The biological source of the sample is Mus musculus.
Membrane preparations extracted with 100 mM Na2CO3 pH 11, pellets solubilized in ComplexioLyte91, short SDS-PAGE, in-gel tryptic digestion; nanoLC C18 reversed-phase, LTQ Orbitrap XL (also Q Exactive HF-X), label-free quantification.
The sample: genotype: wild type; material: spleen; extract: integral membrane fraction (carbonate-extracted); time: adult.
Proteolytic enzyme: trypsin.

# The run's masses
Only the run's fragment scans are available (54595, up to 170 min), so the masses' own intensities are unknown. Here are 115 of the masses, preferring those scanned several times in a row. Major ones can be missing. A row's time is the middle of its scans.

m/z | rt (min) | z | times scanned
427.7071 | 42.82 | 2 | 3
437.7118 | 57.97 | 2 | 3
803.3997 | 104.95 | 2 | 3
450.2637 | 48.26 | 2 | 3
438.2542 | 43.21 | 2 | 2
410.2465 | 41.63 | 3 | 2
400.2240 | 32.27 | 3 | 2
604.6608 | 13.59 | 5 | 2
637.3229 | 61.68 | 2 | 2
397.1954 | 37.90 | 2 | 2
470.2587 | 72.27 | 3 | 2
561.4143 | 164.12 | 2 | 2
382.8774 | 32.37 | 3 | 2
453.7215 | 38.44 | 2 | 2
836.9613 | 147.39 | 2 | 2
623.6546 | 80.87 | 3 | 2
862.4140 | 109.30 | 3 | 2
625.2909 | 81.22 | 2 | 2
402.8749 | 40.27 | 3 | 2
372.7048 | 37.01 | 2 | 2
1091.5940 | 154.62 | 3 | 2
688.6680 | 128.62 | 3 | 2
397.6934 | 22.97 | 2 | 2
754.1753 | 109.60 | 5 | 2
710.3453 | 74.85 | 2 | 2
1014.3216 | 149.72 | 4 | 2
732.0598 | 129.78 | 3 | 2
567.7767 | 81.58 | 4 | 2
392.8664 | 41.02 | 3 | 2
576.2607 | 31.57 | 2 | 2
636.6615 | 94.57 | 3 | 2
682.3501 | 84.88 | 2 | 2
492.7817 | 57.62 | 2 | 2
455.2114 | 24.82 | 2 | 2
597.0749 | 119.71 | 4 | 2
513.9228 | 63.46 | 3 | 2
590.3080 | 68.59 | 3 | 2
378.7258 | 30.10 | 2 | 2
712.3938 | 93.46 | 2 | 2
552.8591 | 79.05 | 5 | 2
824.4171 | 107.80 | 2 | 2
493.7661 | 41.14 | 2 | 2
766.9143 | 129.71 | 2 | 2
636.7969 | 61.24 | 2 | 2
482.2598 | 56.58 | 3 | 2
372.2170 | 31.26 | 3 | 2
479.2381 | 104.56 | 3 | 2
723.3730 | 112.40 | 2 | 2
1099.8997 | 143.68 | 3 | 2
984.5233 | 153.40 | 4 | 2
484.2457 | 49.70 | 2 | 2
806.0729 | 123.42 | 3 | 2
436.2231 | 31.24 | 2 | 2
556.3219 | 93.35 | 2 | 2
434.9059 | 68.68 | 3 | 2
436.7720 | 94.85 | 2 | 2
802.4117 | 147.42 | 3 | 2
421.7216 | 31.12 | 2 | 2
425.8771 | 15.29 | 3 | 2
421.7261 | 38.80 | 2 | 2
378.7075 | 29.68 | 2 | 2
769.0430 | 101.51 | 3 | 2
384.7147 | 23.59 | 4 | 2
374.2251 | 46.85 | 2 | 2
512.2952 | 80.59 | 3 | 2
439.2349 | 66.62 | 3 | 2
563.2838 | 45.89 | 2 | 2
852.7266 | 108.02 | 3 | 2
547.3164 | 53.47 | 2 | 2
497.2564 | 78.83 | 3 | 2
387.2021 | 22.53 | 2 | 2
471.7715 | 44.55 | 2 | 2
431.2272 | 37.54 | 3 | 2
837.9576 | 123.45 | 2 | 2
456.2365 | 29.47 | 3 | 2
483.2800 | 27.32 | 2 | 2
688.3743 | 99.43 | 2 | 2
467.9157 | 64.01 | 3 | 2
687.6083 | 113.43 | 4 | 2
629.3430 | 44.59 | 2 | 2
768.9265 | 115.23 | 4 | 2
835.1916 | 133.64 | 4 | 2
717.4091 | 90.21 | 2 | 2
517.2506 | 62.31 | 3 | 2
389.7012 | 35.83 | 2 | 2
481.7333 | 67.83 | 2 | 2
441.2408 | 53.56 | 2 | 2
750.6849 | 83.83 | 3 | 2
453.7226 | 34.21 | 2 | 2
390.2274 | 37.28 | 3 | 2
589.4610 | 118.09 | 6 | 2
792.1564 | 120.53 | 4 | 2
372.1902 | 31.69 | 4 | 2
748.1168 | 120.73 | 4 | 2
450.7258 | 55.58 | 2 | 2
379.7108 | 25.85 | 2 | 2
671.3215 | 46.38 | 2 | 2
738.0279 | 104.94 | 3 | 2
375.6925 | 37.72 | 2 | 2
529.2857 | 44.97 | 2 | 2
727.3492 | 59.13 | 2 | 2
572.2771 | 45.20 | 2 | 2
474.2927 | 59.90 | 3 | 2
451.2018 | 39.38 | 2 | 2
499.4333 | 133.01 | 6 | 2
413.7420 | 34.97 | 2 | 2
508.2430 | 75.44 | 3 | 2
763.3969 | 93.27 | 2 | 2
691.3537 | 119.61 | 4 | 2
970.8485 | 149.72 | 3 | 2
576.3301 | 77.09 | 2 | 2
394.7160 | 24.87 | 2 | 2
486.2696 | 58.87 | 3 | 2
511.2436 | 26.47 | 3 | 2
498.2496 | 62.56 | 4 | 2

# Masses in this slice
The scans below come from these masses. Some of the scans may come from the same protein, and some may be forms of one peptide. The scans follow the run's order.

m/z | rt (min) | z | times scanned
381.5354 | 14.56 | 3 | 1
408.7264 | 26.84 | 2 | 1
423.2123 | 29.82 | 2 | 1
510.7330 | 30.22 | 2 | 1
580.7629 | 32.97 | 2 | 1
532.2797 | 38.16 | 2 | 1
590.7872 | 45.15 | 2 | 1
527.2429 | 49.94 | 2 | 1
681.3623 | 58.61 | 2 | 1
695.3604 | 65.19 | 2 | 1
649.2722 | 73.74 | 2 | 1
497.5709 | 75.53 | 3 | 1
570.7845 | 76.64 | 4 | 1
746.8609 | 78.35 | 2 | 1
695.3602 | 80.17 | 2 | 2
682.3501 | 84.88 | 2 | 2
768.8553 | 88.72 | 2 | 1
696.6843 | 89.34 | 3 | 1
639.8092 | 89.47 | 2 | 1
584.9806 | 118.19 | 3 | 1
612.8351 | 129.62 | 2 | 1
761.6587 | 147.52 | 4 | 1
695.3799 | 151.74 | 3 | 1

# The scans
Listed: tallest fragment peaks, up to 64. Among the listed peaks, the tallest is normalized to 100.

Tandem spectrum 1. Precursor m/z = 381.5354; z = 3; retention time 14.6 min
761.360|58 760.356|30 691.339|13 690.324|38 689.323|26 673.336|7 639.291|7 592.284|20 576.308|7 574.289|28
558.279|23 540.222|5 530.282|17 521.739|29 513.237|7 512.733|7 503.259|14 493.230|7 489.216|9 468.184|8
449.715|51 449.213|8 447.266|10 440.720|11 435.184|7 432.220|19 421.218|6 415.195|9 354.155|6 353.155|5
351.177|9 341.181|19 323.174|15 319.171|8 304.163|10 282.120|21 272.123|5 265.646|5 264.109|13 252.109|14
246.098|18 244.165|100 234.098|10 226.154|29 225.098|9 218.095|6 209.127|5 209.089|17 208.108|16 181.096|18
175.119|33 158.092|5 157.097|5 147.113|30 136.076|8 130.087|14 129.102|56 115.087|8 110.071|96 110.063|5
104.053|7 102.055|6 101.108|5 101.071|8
Leading candidate: unknown

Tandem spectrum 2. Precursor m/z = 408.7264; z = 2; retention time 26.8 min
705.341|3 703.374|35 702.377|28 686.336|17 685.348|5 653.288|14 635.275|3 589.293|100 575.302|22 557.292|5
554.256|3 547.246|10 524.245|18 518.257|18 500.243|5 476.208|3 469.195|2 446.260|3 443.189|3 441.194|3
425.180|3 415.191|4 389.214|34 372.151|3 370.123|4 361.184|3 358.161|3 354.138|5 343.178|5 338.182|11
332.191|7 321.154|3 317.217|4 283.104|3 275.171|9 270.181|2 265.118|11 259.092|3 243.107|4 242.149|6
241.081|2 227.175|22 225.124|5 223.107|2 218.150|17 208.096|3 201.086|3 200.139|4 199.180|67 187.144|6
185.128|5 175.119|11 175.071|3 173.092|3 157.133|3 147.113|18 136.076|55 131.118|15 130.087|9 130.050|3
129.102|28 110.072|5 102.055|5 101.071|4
Leading candidate: LQEEVAK
Probability: 99%
Not ruled out: none close
Source protein: Low affinity immunoglobulin epsilon Fc receptor (Fcer2, P20693)
Ion assignments: [(101.071, "immonium Q"), (102.055, "immonium E"), (129.102, "y1-H2O"), (130.087, "y1-NH3"), (147.113, "y1"), (200.139, "y2-H2O"), (218.150, "y2"), (225.124, "b2-NH3"), (242.149, "b2"), (317.217, "y3"), (343.178, "y6-H2O^2"), (358.161, "int EEV"), (446.260, "y4"), (557.292, "y5-H2O"), (575.302, "y5"), (685.348, "y6-H2O"), (686.336, "y6-NH3")]

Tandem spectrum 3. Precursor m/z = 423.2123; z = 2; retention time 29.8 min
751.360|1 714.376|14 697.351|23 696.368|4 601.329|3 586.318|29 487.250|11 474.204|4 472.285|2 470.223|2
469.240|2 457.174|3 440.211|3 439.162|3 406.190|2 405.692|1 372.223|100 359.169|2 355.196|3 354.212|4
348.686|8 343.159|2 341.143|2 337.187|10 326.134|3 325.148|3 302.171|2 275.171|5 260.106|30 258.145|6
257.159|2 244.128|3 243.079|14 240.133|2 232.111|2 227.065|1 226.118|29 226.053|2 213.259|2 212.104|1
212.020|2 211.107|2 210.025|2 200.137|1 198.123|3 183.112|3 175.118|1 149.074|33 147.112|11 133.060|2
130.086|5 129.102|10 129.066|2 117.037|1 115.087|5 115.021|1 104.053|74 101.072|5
Leading candidate: MQVDPQK
Probability: 99%
Not ruled out: none close
Source protein: Solute carrier family 25 member 3 (Slc25a3, Q8VEM8)
Ion assignments: [(101.072, "immonium Q"), (104.053, "immonium M"), (129.102, "y1-H2O"), (130.086, "y1-NH3"), (147.112, "y1"), (198.123, "int PQ-CO"), (226.118, "int PQ"), (232.111, "a2"), (243.079, "b2-NH3"), (244.128, "y4^2"), (257.159, "y2-H2O"), (258.145, "y2-NH3"), (260.106, "b2"), (275.171, "y2"), (341.143, "int DPQ"), (343.159, "int QVD"), (348.686, "y6-H2O^2"), (354.212, "y3-H2O"), (355.196, "y3-NH3"), (372.223, "y3"), (440.211, "int QVDP"), (457.174, "b4-NH3"), (469.240, "y4-H2O"), (470.223, "y4-NH3"), (474.204, "b4"), (487.250, "y4"), (586.318, "y5"), (696.368, "y6-H2O"), (697.351, "y6-NH3"), (714.376, "y6")]

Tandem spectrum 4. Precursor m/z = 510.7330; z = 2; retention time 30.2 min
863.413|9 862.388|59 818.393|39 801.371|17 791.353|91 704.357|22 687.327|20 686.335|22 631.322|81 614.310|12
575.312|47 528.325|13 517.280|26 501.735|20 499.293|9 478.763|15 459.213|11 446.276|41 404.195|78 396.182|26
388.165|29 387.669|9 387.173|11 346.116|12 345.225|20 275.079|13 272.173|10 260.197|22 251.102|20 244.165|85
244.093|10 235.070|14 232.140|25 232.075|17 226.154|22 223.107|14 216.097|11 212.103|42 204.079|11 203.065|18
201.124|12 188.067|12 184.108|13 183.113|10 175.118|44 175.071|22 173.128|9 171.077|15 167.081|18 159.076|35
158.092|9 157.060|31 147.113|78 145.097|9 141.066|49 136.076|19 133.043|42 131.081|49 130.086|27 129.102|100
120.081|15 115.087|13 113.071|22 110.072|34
Leading candidate: GTAC(cam)NIC(cam)PK
Probability: 99%
Not ruled out: none close
Source protein: Low affinity immunoglobulin epsilon Fc receptor (Fcer2, P20693)
Ion assignments: [(129.102, "y1-H2O"), (130.086, "y1-NH3"), (131.081, "a2"), (133.043, "immonium C(cam)"), (141.066, "b2-H2O"), (147.113, "y1"), (159.076, "b2"), (204.079, "int AC(cam)-CO"), (212.103, "b3-H2O"), (226.154, "y2-H2O"), (232.075, "int AC(cam)"), (244.165, "y2"), (275.079, "int C(cam)N"), (346.116, "int AC(cam)N"), (387.173, "y3-NH3"), (387.669, "y6-NH3^2"), (388.165, "int C(cam)NI"), (396.182, "y6^2"), (404.195, "y3"), (517.280, "y4"), (631.322, "y5"), (791.353, "y6"), (862.388, "y7")]

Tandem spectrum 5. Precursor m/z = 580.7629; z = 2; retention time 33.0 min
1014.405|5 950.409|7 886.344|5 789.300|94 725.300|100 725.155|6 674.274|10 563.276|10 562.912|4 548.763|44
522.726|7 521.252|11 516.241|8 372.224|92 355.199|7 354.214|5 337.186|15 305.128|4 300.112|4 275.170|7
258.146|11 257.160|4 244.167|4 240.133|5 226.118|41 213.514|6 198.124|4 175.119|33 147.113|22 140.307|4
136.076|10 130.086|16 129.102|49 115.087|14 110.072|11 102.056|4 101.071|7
Relative to scan 3, this peptide measures about 315.10 Da heavier. The peaks in common include scan 3's y1, y2 and y3. Moved by the same mass: that scan's b4 to 789.300 (b6 here).
Leading candidate: C(pyrocam)RM(ox)QVDPQK
Probability: 70%
Not ruled out: none close
Source protein: Solute carrier family 25 member 3 (Slc25a3, Q8VEM8), if the peptide is right
Ion assignments: [(101.071, "immonium Q"), (129.102, "y1-H2O"), (130.086, "y1-NH3"), (147.113, "y1"), (257.160, "y2-H2O"), (258.146, "y2-NH3"), (275.170, "y2"), (300.112, "b2"), (354.214, "y3-H2O"), (355.199, "y3-NH3"), (372.224, "y3"), (548.763, "prec-CH4SO^2"), (674.274, "b5"), (725.300, "b6-CH4SO"), (789.300, "b6"), (886.344, "b7"), (950.409, "b8-CH4SO"), (1014.405, "b8")]

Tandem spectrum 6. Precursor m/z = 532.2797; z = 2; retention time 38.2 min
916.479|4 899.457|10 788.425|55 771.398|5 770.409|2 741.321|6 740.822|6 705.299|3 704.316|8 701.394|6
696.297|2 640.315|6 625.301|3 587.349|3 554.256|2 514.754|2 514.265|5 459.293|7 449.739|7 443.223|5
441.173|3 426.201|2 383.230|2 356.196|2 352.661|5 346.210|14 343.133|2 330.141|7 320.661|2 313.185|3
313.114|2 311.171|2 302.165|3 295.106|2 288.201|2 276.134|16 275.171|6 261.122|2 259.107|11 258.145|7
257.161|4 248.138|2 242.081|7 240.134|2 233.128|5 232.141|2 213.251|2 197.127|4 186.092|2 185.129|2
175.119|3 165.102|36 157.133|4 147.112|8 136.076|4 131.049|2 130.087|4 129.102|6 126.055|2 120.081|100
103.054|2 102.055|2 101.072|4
Leading candidate: FQSNQLAQK
Probability: 99%
Not ruled out: none close
Source protein: Low affinity immunoglobulin epsilon Fc receptor (Fcer2, P20693)
Ion assignments: [(101.072, "immonium Q"), (120.081, "immonium F"), (129.102, "y1-H2O"), (130.087, "y1-NH3"), (147.112, "y1"), (157.133, "int LA-CO"), (185.129, "int LA"), (248.138, "a2"), (257.161, "y2-H2O"), (258.145, "y2-NH3"), (259.107, "b2-NH3"), (275.171, "y2"), (276.134, "b2"), (313.185, "int QLA"), (330.141, "int QSN"), (346.210, "y3"), (443.223, "int SNQL"), (449.739, "y8-H2O^2"), (459.293, "y4"), (587.349, "y5"), (701.394, "y6"), (770.409, "y7-H2O"), (771.398, "y7-NH3"), (788.425, "y7"), (899.457, "y8-NH3"), (916.479, "y8")]

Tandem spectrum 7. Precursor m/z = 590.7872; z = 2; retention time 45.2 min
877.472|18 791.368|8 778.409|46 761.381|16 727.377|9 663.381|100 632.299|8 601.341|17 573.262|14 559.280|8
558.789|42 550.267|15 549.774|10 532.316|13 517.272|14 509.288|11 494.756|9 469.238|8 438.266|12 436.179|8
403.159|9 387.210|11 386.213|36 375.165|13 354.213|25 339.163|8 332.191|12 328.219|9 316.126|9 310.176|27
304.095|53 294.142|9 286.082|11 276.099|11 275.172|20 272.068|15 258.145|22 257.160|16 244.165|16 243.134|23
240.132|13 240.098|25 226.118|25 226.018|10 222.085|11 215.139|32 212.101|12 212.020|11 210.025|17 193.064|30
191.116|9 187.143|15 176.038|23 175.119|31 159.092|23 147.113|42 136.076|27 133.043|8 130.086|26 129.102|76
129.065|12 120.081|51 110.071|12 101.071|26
Leading candidate: (fo)-M(ox)QVDPQKYK
Probability: 90%
Not ruled out: none close
Source protein: Solute carrier family 25 member 3 (Slc25a3, Q8VEM8)
Ion assignments: [(101.071, "immonium Q"), (129.102, "y1-H2O"), (130.086, "y1-NH3"), (136.076, "immonium Y"), (147.113, "y1"), (176.038, "b1"), (240.098, "b2-CH4SO"), (276.099, "a2"), (286.082, "b2-H2O"), (304.095, "b2"), (310.176, "y2"), (332.191, "y5^2"), (339.163, "b3-CH4SO"), (354.213, "int PQK"), (375.165, "a3"), (403.159, "b3"), (438.266, "y3"), (469.238, "int DPQK"), (494.756, "y8-NH3^2"), (517.272, "int PQKY"), (558.789, "prec-CH4SO^2"), (663.381, "y5"), (761.381, "y6-NH3"), (778.409, "y6"), (877.472, "y7")]

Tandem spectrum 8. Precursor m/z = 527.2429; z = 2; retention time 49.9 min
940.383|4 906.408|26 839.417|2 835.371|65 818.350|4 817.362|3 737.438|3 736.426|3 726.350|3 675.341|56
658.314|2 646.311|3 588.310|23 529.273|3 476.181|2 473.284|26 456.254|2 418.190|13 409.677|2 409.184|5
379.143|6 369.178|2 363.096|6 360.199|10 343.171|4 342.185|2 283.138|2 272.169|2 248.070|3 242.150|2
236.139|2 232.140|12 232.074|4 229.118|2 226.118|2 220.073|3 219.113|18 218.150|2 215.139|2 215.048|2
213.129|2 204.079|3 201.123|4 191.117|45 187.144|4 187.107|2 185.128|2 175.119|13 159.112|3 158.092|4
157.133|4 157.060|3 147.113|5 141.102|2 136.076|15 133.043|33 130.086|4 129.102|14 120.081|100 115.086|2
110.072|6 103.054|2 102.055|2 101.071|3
Leading candidate: FAC(cam)SDLQGR
Probability: 99%
Not ruled out: none close
Source protein: Low affinity immunoglobulin epsilon Fc receptor (Fcer2, P20693)
Ion assignments: [(101.071, "immonium Q"), (120.081, "immonium F"), (133.043, "immonium C(cam)"), (158.092, "y1-NH3"), (175.119, "y1"), (191.117, "a2"), (201.123, "int DL-CO"), (204.079, "int AC(cam)-CO"), (219.113, "b2"), (220.073, "int C(cam)S-CO"), (229.118, "int DL"), (232.074, "int AC(cam)"), (232.140, "y2"), (242.150, "int LQ"), (248.070, "int C(cam)S"), (343.171, "y3-NH3"), (360.199, "y3"), (363.096, "int C(cam)SD"), (379.143, "b3"), (409.184, "y7-H2O^2"), (409.677, "y7-NH3^2"), (418.190, "y7^2"), (456.254, "y4-NH3"), (473.284, "y4"), (476.181, "int C(cam)SDL"), (588.310, "y5"), (658.314, "y6-NH3"), (675.341, "y6"), (817.362, "y7-H2O"), (818.350, "y7-NH3"), (835.371, "y7"), (906.408, "y8")]

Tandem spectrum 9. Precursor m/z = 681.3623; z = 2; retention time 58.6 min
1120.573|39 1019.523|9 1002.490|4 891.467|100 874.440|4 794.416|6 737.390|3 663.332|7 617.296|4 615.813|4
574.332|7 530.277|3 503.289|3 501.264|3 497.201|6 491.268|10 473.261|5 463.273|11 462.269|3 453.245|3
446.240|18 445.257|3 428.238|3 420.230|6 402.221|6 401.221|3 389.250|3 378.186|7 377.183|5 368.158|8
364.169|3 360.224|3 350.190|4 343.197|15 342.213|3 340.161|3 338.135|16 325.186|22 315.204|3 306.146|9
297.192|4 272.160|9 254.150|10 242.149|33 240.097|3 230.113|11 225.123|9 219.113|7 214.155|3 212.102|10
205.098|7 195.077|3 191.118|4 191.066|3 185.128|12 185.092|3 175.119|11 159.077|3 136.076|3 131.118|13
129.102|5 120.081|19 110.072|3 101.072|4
Leading candidate: IQTQPGYANTLR
Probability: 99%
Not ruled out: none close
Source protein: Solute carrier family 25 member 3 (Slc25a3, Q8VEM8)
Ion assignments: [(101.072, "immonium Q"), (136.076, "immonium Y"), (175.119, "y1"), (212.102, "int QT-H2O"), (214.155, "a2"), (225.123, "b2-NH3"), (230.113, "int QT"), (242.149, "b2"), (315.204, "a3"), (325.186, "b3-H2O"), (343.197, "b3"), (389.250, "y3"), (446.240, "y8^2"), (453.245, "b4-H2O"), (501.264, "y9-H2O^2"), (503.289, "y4"), (574.332, "y5"), (615.813, "y11-H2O^2"), (737.390, "y6"), (794.416, "y7"), (874.440, "y8-NH3"), (891.467, "y8"), (1002.490, "y9-NH3"), (1019.523, "y9"), (1120.573, "y10")]

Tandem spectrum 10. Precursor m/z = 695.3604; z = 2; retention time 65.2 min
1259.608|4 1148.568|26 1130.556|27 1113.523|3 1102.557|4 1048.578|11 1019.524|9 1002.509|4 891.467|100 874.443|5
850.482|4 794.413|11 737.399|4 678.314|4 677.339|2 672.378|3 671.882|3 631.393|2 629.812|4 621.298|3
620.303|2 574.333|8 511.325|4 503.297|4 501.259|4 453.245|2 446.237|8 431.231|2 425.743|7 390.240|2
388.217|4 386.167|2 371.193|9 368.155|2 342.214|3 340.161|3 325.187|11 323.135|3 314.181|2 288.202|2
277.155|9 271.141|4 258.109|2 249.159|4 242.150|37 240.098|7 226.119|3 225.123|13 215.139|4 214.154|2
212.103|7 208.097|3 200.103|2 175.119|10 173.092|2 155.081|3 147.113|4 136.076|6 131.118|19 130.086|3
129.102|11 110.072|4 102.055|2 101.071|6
Relative to scan 9, this peptide measures about 28.00 Da heavier. Recurring here: scan 9's y1, y4, y5, y6, y7, y8, y8^2 and y9. Moved by the same mass: scan 9's b3 to 371.193, y10 to 1148.568.
Leading candidate: IQT(fo)QPGYANTLR
Probability: 90%
Not ruled out: none close
Source protein: Solute carrier family 25 member 3 (Slc25a3, Q8VEM8)
Ion assignments: [(101.071, "immonium Q"), (136.076, "immonium Y"), (155.081, "int PG"), (175.119, "y1"), (214.154, "a2"), (215.139, "int TL"), (225.123, "b2-NH3"), (226.119, "int QP"), (240.098, "int QT(fo)-H2O"), (242.150, "b2"), (258.109, "int QT(fo)"), (288.202, "y2"), (368.155, "int QT(fo)Q-H2O"), (371.193, "b3"), (386.167, "int QT(fo)Q"), (446.237, "y8^2"), (501.259, "y9-H2O^2"), (503.297, "y4"), (574.333, "y5"), (629.812, "y11-H2O^2"), (737.399, "y6"), (794.413, "y7"), (874.443, "y8-NH3"), (891.467, "y8"), (1019.524, "y9"), (1130.556, "y10-H2O"), (1148.568, "y10"), (1259.608, "y11-NH3")]

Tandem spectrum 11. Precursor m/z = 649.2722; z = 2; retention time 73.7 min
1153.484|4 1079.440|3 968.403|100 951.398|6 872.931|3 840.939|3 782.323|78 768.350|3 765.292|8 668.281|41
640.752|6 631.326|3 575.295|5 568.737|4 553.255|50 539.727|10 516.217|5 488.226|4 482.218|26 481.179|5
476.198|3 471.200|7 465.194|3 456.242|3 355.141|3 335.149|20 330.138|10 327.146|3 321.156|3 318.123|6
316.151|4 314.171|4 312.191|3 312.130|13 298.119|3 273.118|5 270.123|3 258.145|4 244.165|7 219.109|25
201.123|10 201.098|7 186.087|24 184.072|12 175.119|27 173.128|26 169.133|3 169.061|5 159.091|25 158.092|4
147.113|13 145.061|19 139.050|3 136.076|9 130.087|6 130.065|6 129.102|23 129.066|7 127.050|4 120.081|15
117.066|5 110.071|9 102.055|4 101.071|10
Leading candidate: GSGQWNDAFC(cam)R
Probability: 99%
Not ruled out: none close
Source protein: Low affinity immunoglobulin epsilon Fc receptor (Fcer2, P20693)
Ion assignments: [(101.071, "immonium Q"), (117.066, "a2"), (120.081, "immonium F"), (127.050, "b2-H2O"), (145.061, "b2"), (158.092, "y1-NH3"), (159.091, "immonium W"), (175.119, "y1"), (184.072, "b3-H2O"), (186.087, "int GQ"), (273.118, "int SGQ"), (312.130, "b4-H2O"), (318.123, "y2-NH3"), (330.138, "b4"), (335.149, "y2"), (465.194, "y3-NH3"), (482.218, "y3"), (488.226, "a5"), (516.217, "b5"), (539.727, "y8-H2O^2"), (553.255, "y4"), (568.737, "y9-NH3^2"), (640.752, "prec-NH3^2"), (668.281, "y5"), (765.292, "y6-NH3"), (782.323, "y6"), (968.403, "y7"), (1079.440, "y8-NH3"), (1153.484, "y9")]

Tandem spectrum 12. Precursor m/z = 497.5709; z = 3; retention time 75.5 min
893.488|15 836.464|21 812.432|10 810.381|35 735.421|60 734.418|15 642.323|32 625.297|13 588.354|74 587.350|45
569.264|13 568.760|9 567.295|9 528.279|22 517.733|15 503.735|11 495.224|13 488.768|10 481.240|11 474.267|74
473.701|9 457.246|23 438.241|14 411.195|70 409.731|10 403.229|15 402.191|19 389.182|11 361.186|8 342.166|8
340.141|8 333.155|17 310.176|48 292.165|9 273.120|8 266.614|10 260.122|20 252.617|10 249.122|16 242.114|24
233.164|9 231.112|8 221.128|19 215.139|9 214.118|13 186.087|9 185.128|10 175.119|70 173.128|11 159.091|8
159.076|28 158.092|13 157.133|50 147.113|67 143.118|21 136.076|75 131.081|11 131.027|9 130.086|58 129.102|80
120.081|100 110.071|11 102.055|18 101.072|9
Leading candidate: M(ox)YKE(-h2o)EGLNAFYK
Probability: 45%
Not ruled out: M(ox)YKEE(-h2o)GLNAFYK [45%]
Source protein: Solute carrier family 25 member 3 (Slc25a3, Q8VEM8)
Ion assignments for the first candidate: [(102.055, "immonium E"), (120.081, "immonium F"), (129.102, "y1-H2O"), (130.086, "y1-NH3"), (136.076, "immonium Y"), (147.113, "y1"), (266.614, "b4-H2O^2"), (292.165, "y2-H2O"), (310.176, "y2"), (333.155, "int NAF"), (340.141, "b5^2"), (457.246, "y3"), (473.701, "b8-NH3^2"), (517.733, "b9^2"), (528.279, "y4"), (625.297, "y5-NH3"), (642.323, "y5"), (812.432, "y7")]

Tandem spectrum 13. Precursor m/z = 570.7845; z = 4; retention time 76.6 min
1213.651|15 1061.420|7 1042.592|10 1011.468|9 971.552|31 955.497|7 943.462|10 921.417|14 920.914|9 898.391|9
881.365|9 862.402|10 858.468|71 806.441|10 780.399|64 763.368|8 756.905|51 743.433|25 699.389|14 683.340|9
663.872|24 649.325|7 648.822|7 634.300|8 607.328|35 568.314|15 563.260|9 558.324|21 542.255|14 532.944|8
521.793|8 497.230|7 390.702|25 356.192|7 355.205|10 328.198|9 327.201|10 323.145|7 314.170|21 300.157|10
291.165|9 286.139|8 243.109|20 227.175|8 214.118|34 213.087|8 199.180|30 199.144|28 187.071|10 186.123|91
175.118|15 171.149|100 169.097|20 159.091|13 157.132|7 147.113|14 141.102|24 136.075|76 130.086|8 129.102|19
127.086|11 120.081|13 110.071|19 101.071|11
Leading candidate: NVIIWGNHSSTQYPDVNHAK
Probability: 90%
Not ruled out: none close
Source protein: Malate dehydrogenase, cytoplasmic (Mdh1, P14152)
Ion assignments: [(101.071, "immonium Q"), (110.071, "immonium H"), (129.102, "y1-H2O"), (130.086, "y1-NH3"), (136.075, "immonium Y"), (147.113, "y1"), (159.091, "immonium W"), (186.123, "a2"), (214.118, "b2"), (323.145, "int NHA"), (327.201, "b3"), (355.205, "y3"), (390.702, "y7^2"), (568.314, "y5"), (683.340, "y6"), (763.368, "y7-NH3"), (780.399, "y7"), (920.914, "y16^2"), (921.417, "y16^2 isotope"), (943.462, "y8")]

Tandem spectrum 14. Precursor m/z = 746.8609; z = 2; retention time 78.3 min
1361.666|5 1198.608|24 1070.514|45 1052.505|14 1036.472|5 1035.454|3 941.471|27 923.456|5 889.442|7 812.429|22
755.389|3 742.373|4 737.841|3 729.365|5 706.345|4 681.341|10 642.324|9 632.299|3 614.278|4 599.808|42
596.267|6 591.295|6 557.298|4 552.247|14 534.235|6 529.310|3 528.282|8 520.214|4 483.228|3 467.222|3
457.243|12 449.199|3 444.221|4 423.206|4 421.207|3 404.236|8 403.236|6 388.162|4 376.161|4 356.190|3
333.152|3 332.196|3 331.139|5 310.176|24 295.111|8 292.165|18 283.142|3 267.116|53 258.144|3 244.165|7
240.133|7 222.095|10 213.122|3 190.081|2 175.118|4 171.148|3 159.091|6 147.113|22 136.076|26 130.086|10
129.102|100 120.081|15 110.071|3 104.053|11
Leading candidate: MYKEEGLNAFYK
Probability: 99%
Not ruled out: none close
Source protein: Solute carrier family 25 member 3 (Slc25a3, Q8VEM8)
Ion assignments: [(104.053, "immonium M"), (120.081, "immonium F"), (129.102, "y1-H2O"), (130.086, "y1-NH3"), (136.076, "immonium Y"), (147.113, "y1"), (240.133, "int KE-H2O"), (258.144, "int KE"), (267.116, "a2"), (292.165, "y2-H2O"), (295.111, "b2"), (310.176, "y2"), (333.152, "int NAF"), (356.190, "int GLNA"), (421.207, "int YKE"), (423.206, "b3"), (457.243, "y3"), (483.228, "b8^2"), (528.282, "y4"), (534.235, "b4-H2O"), (552.247, "b4"), (591.295, "y10-NH3^2"), (599.808, "y10^2"), (642.324, "y5"), (681.341, "y11^2"), (812.429, "y7"), (923.456, "y8-H2O"), (941.471, "y8"), (1036.472, "b9"), (1052.505, "y9-H2O"), (1070.514, "y9"), (1198.608, "y10"), (1361.666, "y11")]

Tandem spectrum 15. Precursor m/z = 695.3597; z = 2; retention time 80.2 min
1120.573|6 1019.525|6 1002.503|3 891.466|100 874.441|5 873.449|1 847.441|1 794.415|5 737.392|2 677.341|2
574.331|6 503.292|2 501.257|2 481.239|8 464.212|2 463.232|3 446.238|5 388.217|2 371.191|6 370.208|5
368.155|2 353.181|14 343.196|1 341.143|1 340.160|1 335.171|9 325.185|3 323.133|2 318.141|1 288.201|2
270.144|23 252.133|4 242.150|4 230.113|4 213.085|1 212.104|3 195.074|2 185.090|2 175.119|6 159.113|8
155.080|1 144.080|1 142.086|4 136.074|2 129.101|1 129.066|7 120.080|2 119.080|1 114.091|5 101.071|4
Same precursor as scan 10, but 15 min later. A modification may sit on another residue here, which would move the fragments between the two sites. Recurring here: that scan's y2, y4, y5, y6, y7, y8, y8^2 and y9.
Leading candidate: (fo)-IQTQPGYANTLR
Probability: 90%
Not ruled out: none close
Source protein: Solute carrier family 25 member 3 (Slc25a3, Q8VEM8)
Ion assignments: [(101.071, "immonium Q"), (114.091, "a1"), (136.074, "immonium Y"), (142.086, "b1"), (155.080, "int PG"), (175.119, "y1"), (212.104, "int QT-H2O"), (230.113, "int QT"), (242.150, "a2"), (252.133, "b2-H2O"), (270.144, "b2"), (288.201, "y2"), (343.196, "a3"), (353.181, "b3-H2O"), (371.191, "b3"), (446.238, "y8^2"), (481.239, "b4-H2O"), (501.257, "y9-H2O^2"), (503.292, "y4"), (574.331, "y5"), (737.392, "y6"), (794.415, "y7"), (873.449, "y8-H2O"), (874.441, "y8-NH3"), (891.466, "y8"), (1002.503, "y9-NH3"), (1019.525, "y9"), (1120.573, "y10")]

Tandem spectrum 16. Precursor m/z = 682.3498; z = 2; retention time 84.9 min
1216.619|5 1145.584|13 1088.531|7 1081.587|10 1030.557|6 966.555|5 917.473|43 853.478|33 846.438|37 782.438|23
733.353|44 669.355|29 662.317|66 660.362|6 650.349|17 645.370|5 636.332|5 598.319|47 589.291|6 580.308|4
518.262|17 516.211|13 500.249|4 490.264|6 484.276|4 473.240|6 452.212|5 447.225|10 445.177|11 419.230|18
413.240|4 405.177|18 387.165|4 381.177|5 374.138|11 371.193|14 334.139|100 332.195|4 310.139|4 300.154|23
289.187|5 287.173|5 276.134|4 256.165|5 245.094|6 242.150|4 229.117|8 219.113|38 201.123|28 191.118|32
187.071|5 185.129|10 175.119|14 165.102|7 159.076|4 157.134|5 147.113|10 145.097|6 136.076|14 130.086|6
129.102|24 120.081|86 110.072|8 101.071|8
Leading candidate: FADIALAPM(ox)EAAK
Probability: 85%
Not ruled out: FADIALAP(ox)MEAAK [15%]
Source protein: Solute carrier family 25 member 3 (Slc25a3, Q8VEM8)
Ion assignments for the first candidate: [(120.081, "immonium F"), (129.102, "y1-H2O"), (130.086, "y1-NH3"), (147.113, "y1"), (157.134, "int IA-CO"), (159.076, "int AD-CO"), (185.129, "int IA"), (187.071, "int AD"), (191.118, "a2"), (201.123, "y2-NH3"), (219.113, "b2"), (229.117, "int DI"), (245.094, "int PM(ox)"), (256.165, "int ALA"), (289.187, "y3"), (300.154, "int ADI"), (334.139, "b3"), (371.193, "int ADIA"), (374.138, "int PM(ox)E"), (413.240, "int DIAL"), (419.230, "a4"), (445.177, "int APM(ox)E"), (447.225, "b4"), (490.264, "a5"), (500.249, "b5-H2O"), (516.211, "int PM(ox)EAA"), (518.262, "b5"), (598.319, "y6-CH4SO"), (650.349, "prec-CH4SO^2"), (662.317, "y6"), (669.355, "y7-CH4SO"), (733.353, "y7"), (782.438, "y8-CH4SO"), (846.438, "y8"), (853.478, "y9-CH4SO"), (917.473, "y9"), (966.555, "y10-CH4SO"), (1030.557, "y10"), (1081.587, "y11-CH4SO"), (1145.584, "y11"), (1216.619, "y12")]

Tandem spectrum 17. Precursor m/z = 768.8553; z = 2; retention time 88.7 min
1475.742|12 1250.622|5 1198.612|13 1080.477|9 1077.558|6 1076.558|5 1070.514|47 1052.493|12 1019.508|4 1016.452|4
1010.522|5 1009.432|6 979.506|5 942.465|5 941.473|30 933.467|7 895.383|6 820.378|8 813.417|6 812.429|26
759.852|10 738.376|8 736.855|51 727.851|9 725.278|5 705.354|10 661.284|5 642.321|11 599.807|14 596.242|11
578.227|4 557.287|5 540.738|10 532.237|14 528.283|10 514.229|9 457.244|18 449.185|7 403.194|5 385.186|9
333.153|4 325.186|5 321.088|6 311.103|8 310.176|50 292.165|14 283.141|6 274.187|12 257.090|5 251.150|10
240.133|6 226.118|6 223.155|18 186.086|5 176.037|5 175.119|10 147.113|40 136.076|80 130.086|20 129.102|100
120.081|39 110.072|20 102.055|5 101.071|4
Relative to scan 14, the neutral mass is about 43.99 Da heavier. Recurring here: that scan's y3, y4, y5, y7, y8, y9, y10 and y10^2. Moved by the same mass: scan 14's b4 to 596.242, b9 to 1080.477.
Leading candidate: (fo)-M(ox)YKEEGLNAFYK
Probability: 85%
Not ruled out: none close
Source protein: Solute carrier family 25 member 3 (Slc25a3, Q8VEM8)
Ion assignments: [(102.055, "immonium E"), (120.081, "immonium F"), (129.102, "y1-H2O"), (130.086, "y1-NH3"), (136.076, "immonium Y"), (147.113, "y1"), (176.037, "b1"), (186.086, "int NA"), (292.165, "y2-H2O"), (310.176, "y2"), (311.103, "a2"), (321.088, "b2-H2O"), (333.153, "int NAF"), (403.194, "b3-CH4SO"), (449.185, "b3-H2O"), (457.244, "y3"), (528.283, "y4"), (532.237, "b4-CH4SO"), (540.738, "b9^2"), (578.227, "b4-H2O"), (596.242, "b4"), (599.807, "y10^2"), (642.321, "y5"), (661.284, "b5-CH4SO"), (725.278, "b5"), (736.855, "prec-CH4SO^2"), (738.376, "y6-NH3"), (759.852, "prec-H2O^2"), (812.429, "y7"), (895.383, "b7"), (941.473, "y8"), (1009.432, "b8"), (1052.493, "y9-H2O"), (1070.514, "y9"), (1080.477, "b9"), (1198.612, "y10")]

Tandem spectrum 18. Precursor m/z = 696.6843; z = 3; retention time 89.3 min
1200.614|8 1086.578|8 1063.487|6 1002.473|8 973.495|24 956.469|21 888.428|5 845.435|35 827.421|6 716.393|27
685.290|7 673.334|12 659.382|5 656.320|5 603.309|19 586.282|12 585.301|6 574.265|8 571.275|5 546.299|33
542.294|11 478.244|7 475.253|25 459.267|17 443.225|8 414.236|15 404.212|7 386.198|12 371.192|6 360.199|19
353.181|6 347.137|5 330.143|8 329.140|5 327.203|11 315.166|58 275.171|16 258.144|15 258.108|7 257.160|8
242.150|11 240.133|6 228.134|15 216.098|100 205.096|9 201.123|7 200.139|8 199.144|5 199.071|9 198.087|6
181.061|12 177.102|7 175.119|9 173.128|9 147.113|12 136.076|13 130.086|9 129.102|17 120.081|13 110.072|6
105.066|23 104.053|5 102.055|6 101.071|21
Leading candidate: SQVVQMSQNLQELQAEQK
Probability: 99%
Not ruled out: none close
Source protein: Low affinity immunoglobulin epsilon Fc receptor (Fcer2, P20693)
Ion assignments: [(101.071, "immonium Q"), (102.055, "immonium E"), (104.053, "immonium M"), (129.102, "y1-H2O"), (130.086, "y1-NH3"), (147.113, "y1"), (198.087, "b2-H2O"), (199.071, "b2-NH3"), (199.144, "int VV"), (200.139, "int QV-CO"), (216.098, "b2"), (228.134, "int QV"), (242.150, "int LQ"), (257.160, "y2-H2O"), (258.108, "int QE"), (258.144, "y2-NH3"), (275.171, "y2"), (315.166, "b3"), (327.203, "int QVV"), (330.143, "int SQN"), (347.137, "int QMS"), (353.181, "int LQE-H2O"), (371.192, "int LQE"), (404.212, "y3"), (414.236, "b4"), (443.225, "int SQNL"), (475.253, "y4"), (478.244, "y8-H2O^2"), (542.294, "b5"), (585.301, "y5-H2O"), (586.282, "y5-NH3"), (603.309, "y5"), (673.334, "b6"), (716.393, "y6"), (827.421, "y7-H2O"), (845.435, "y7"), (888.428, "b8"), (956.469, "y8-NH3"), (973.495, "y8"), (1002.473, "b9"), (1086.578, "y9"), (1200.614, "y10")]
Likely also present: GFVSALPDKLNHEC(cam)AEGGENLSVGQR/4 at m/z 696.84, with y1 175.119, b2 205.096, y3 360.199, y4 459.267, y5 546.299, y6 659.382

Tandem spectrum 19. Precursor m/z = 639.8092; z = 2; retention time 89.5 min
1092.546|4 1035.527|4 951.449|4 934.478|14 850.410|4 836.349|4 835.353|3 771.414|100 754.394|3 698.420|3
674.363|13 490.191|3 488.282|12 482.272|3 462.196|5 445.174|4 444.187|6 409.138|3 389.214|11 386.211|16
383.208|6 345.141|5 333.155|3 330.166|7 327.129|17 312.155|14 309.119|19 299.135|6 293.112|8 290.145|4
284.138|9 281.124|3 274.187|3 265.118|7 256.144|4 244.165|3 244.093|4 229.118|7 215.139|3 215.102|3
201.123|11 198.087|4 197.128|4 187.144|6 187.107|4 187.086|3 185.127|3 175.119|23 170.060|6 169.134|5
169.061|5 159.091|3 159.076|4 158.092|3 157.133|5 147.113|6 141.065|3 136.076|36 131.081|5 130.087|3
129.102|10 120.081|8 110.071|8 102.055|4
Leading candidate: EGGTYPWVVDR
Probability: 99%
Not ruled out: none close
Source protein: Transmembrane protein 104 (Tmem104, Q3TB48)
Ion assignments: [(102.055, "a1"), (136.076, "immonium Y"), (158.092, "y1-NH3"), (159.076, "a2"), (159.091, "immonium W"), (169.061, "b2-H2O"), (175.119, "y1"), (187.107, "int VD-CO"), (215.102, "int VD"), (244.093, "b3"), (256.144, "int PW-CO"), (265.118, "int TY"), (284.138, "int PW"), (290.145, "y2"), (327.129, "b4-H2O"), (345.141, "b4"), (383.208, "int PWV"), (386.211, "y6^2"), (389.214, "y3"), (482.272, "int PWVV"), (488.282, "y4"), (490.191, "b5-H2O"), (674.363, "y5"), (754.394, "y6-NH3"), (771.414, "y6"), (934.478, "y7"), (1035.527, "y8"), (1092.546, "y9")]

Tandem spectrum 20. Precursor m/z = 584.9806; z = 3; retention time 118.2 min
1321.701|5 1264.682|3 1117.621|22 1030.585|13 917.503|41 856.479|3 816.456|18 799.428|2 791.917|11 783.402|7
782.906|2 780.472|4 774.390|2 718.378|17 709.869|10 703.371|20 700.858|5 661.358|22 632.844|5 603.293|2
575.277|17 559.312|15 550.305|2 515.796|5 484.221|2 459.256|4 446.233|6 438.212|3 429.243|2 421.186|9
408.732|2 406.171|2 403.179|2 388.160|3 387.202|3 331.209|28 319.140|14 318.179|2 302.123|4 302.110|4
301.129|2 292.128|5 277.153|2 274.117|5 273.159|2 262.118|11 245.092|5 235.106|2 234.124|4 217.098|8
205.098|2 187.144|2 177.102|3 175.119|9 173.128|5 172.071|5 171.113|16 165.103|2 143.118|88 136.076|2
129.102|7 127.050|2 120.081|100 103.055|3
Leading candidate: GIFNGFSITLKEDGVR
Probability: 99%
Not ruled out: none close
Source protein: Solute carrier family 25 member 3 (Slc25a3, Q8VEM8)
Ion assignments: [(120.081, "immonium F"), (143.118, "a2"), (171.113, "b2"), (172.071, "int NG"), (175.119, "y1"), (177.102, "int GF-CO"), (205.098, "int GF"), (217.098, "int FS-H2O"), (234.124, "int FN-CO"), (235.106, "int FS"), (262.118, "int FN"), (274.117, "int GFS-H2O"), (292.128, "int GFS"), (318.179, "b3"), (319.140, "int FNG"), (331.209, "y3"), (406.171, "int NGFS"), (408.732, "y7^2"), (446.233, "y4"), (459.256, "y8^2"), (515.796, "y9^2"), (550.305, "y10-H2O^2"), (559.312, "y10^2"), (575.277, "y5"), (632.844, "y11^2"), (661.358, "y12^2"), (703.371, "y6"), (709.869, "y13-NH3^2"), (718.378, "y13^2"), (782.906, "y14-H2O^2"), (783.402, "y14-NH3^2"), (791.917, "y14^2"), (799.428, "y7-NH3"), (816.456, "y7"), (917.503, "y8"), (1030.585, "y9"), (1117.621, "y10"), (1264.682, "y11"), (1321.701, "y12")]

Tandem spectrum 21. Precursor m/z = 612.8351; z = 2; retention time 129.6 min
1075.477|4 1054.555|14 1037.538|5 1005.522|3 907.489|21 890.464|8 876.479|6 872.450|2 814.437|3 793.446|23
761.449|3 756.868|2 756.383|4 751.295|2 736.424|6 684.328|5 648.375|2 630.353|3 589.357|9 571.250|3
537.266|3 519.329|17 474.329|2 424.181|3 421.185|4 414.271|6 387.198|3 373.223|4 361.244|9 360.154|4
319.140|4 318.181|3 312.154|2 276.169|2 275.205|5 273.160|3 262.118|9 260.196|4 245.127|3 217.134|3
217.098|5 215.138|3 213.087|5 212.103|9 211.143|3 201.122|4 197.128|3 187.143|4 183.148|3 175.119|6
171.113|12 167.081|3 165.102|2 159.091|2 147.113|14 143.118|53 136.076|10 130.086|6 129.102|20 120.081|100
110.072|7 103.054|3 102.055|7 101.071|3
Relative to scan 20, this peptide measures about 528.26 Da lighter. Shared peaks include that scan's b2 and b3. Moved by the same mass: that scan's y10 to 589.357 (y5 here), y11 to 736.424 (y6 here), y12 to 793.446 (y7 here).
Leading candidate: GIFNGFS(fo)ITLK
Probability: 90%
Not ruled out: none close
Source protein: Solute carrier family 25 member 3 (Slc25a3, Q8VEM8)
Ion assignments: [(120.081, "immonium F"), (129.102, "y1-H2O"), (130.086, "y1-NH3"), (143.118, "a2"), (147.113, "y1"), (171.113, "b2"), (187.143, "int IT-CO"), (197.128, "int IT-H2O"), (215.138, "int IT"), (260.196, "y2"), (262.118, "int FN"), (318.181, "b3"), (319.140, "int FNG"), (361.244, "y3"), (474.329, "y4"), (589.357, "y5"), (736.424, "y6"), (793.446, "y7"), (890.464, "y8-NH3"), (907.489, "y8"), (1037.538, "y9-NH3"), (1054.555, "y9")]

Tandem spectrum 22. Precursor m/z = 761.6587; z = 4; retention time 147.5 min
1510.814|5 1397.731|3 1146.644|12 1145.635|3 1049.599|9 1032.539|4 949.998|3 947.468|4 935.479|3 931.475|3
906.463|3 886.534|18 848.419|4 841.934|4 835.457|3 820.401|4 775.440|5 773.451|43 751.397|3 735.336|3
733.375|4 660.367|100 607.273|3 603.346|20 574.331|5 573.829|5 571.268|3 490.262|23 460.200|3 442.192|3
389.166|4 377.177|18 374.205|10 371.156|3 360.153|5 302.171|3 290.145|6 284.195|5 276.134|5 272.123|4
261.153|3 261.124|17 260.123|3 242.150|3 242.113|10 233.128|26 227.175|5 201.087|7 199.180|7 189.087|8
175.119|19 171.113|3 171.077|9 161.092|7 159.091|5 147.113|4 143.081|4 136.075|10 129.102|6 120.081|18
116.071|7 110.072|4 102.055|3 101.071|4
Leading candidate: STAEAFQIVLSHLLGDAGSPYLIGLISDR
Probability: 99%
Not ruled out: none close
Source protein: Protein spinster homolog 1 (Spns1, Q8R0G7)
Ion assignments: [(101.071, "immonium Q"), (102.055, "immonium E"), (110.072, "immonium H"), (120.081, "immonium F"), (136.075, "immonium Y"), (161.092, "a2"), (171.077, "b2-H2O"), (171.113, "int LG"), (175.119, "y1"), (189.087, "b2"), (199.180, "int LL-CO"), (201.087, "int AE"), (227.175, "int LL"), (233.128, "int PY-CO"), (242.113, "b3-H2O"), (242.150, "int QI"), (260.123, "b3"), (261.124, "int PY"), (272.123, "int AEA"), (276.134, "int FQ"), (284.195, "int LLG"), (290.145, "y2"), (302.171, "y5^2"), (360.153, "y3-NH3"), (371.156, "b4-H2O"), (374.205, "int PYL"), (377.177, "y3"), (389.166, "b4"), (442.192, "b5-H2O"), (460.200, "b5"), (490.262, "y4"), (573.829, "y10^2"), (574.331, "y10^2 isotope"), (603.346, "y5"), (607.273, "b6"), (660.367, "y6"), (735.336, "b7"), (773.451, "y7"), (841.934, "b16^2"), (848.419, "b8"), (886.534, "y8"), (1049.599, "y9"), (1146.644, "y10"), (1397.731, "b13"), (1510.814, "b14")]

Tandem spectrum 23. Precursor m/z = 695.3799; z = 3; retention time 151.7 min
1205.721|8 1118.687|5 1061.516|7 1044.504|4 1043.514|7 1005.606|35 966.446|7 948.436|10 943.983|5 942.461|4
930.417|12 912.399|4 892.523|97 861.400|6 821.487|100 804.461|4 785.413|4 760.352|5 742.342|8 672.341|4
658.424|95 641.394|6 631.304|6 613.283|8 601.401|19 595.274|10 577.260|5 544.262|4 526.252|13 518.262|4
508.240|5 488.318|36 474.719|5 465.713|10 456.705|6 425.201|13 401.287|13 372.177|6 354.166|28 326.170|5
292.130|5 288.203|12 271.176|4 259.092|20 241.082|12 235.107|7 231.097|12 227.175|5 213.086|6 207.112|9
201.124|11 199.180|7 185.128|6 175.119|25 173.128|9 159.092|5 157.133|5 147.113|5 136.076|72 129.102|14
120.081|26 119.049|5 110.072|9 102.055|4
Leading candidate: EELATSFTSLLAYGLSLIR
Probability: 99%
Not ruled out: none close
Source protein: Protein unc-13 homolog D (Unc13d, B2RUP2)
Ion assignments: [(102.055, "a1"), (120.081, "immonium F"), (136.076, "immonium Y"), (157.133, "int LA-CO"), (173.128, "int SL-CO"), (175.119, "y1"), (185.128, "int LA"), (199.180, "int LL-CO"), (201.124, "int SL"), (207.112, "int SF-CO"), (227.175, "int LL"), (231.097, "a2"), (235.107, "int SF"), (241.082, "b2-H2O"), (259.092, "b2"), (271.176, "y2-NH3"), (288.203, "y2"), (292.130, "int AYG"), (354.166, "b3-H2O"), (372.177, "b3"), (401.287, "y3"), (425.201, "b4-H2O"), (488.318, "y4"), (526.252, "b5-H2O"), (544.262, "b5"), (601.401, "y5"), (613.283, "b6-H2O"), (641.394, "y6-NH3"), (658.424, "y6"), (760.352, "b7-H2O"), (804.461, "y7-NH3"), (821.487, "y7"), (861.400, "b8-H2O"), (892.523, "y8"), (948.436, "b9-H2O"), (966.446, "b9"), (1005.606, "y9"), (1061.516, "b10-H2O"), (1118.687, "y10"), (1205.721, "y11")]

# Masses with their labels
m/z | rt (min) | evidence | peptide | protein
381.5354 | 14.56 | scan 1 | no label | -
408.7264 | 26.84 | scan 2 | LQEEVAK | Fcer2
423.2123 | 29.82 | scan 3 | MQVDPQK | Slc25a3
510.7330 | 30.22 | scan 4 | GTAC(cam)NIC(cam)PK | Fcer2
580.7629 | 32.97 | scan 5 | C(pyrocam)RM(ox)QVDPQK (uncertain) | Slc25a3, if the peptide is right
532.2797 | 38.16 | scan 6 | FQSNQLAQK | Fcer2
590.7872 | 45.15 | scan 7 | (fo)-M(ox)QVDPQKYK | Slc25a3
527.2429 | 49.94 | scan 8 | FAC(cam)SDLQGR | Fcer2
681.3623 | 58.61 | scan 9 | IQTQPGYANTLR | Slc25a3
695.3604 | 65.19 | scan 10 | IQT(fo)QPGYANTLR | Slc25a3
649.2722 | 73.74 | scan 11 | GSGQWNDAFC(cam)R | Fcer2
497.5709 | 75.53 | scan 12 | M(ox)YKE(-h2o)EGLNAFYK (site uncertain) | Slc25a3
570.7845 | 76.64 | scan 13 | NVIIWGNHSSTQYPDVNHAK | Mdh1
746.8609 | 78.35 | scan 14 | MYKEEGLNAFYK | Slc25a3
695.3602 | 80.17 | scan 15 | (fo)-IQTQPGYANTLR | Slc25a3
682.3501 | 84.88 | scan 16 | FADIALAPM(ox)EAAK (site uncertain) | Slc25a3
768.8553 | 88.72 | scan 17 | (fo)-M(ox)YKEEGLNAFYK | Slc25a3
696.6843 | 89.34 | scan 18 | SQVVQMSQNLQELQAEQK | Fcer2
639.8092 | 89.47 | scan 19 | EGGTYPWVVDR | Tmem104
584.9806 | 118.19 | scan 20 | GIFNGFSITLKEDGVR | Slc25a3
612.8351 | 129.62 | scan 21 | GIFNGFS(fo)ITLK | Slc25a3
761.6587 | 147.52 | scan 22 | STAEAFQIVLSHLLGDAGSPYLIGLISDR | Spns1
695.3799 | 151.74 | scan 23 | EELATSFTSLLAYGLSLIR | Unc13d

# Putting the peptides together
- Scans 2, 4, 6, 8, 11 and 18: 6 peptides of Low affinity immunoglobulin epsilon Fc receptor (Fcer2, P20693). These scans cover residues 76-102, 164-170, 180-188, 212-220 and 287-297 of its 331 residues.
- Scans 3, 7, 9, 10, 12, 14, 15, 16, 17, 20 and 21: 7 peptides of Solute carrier family 25 member 3 (Slc25a3, Q8VEM8). These scans cover residues 88-112, 170-182, 185-196 and 202-213 of its 357 residues. Scan 5 may belong here too.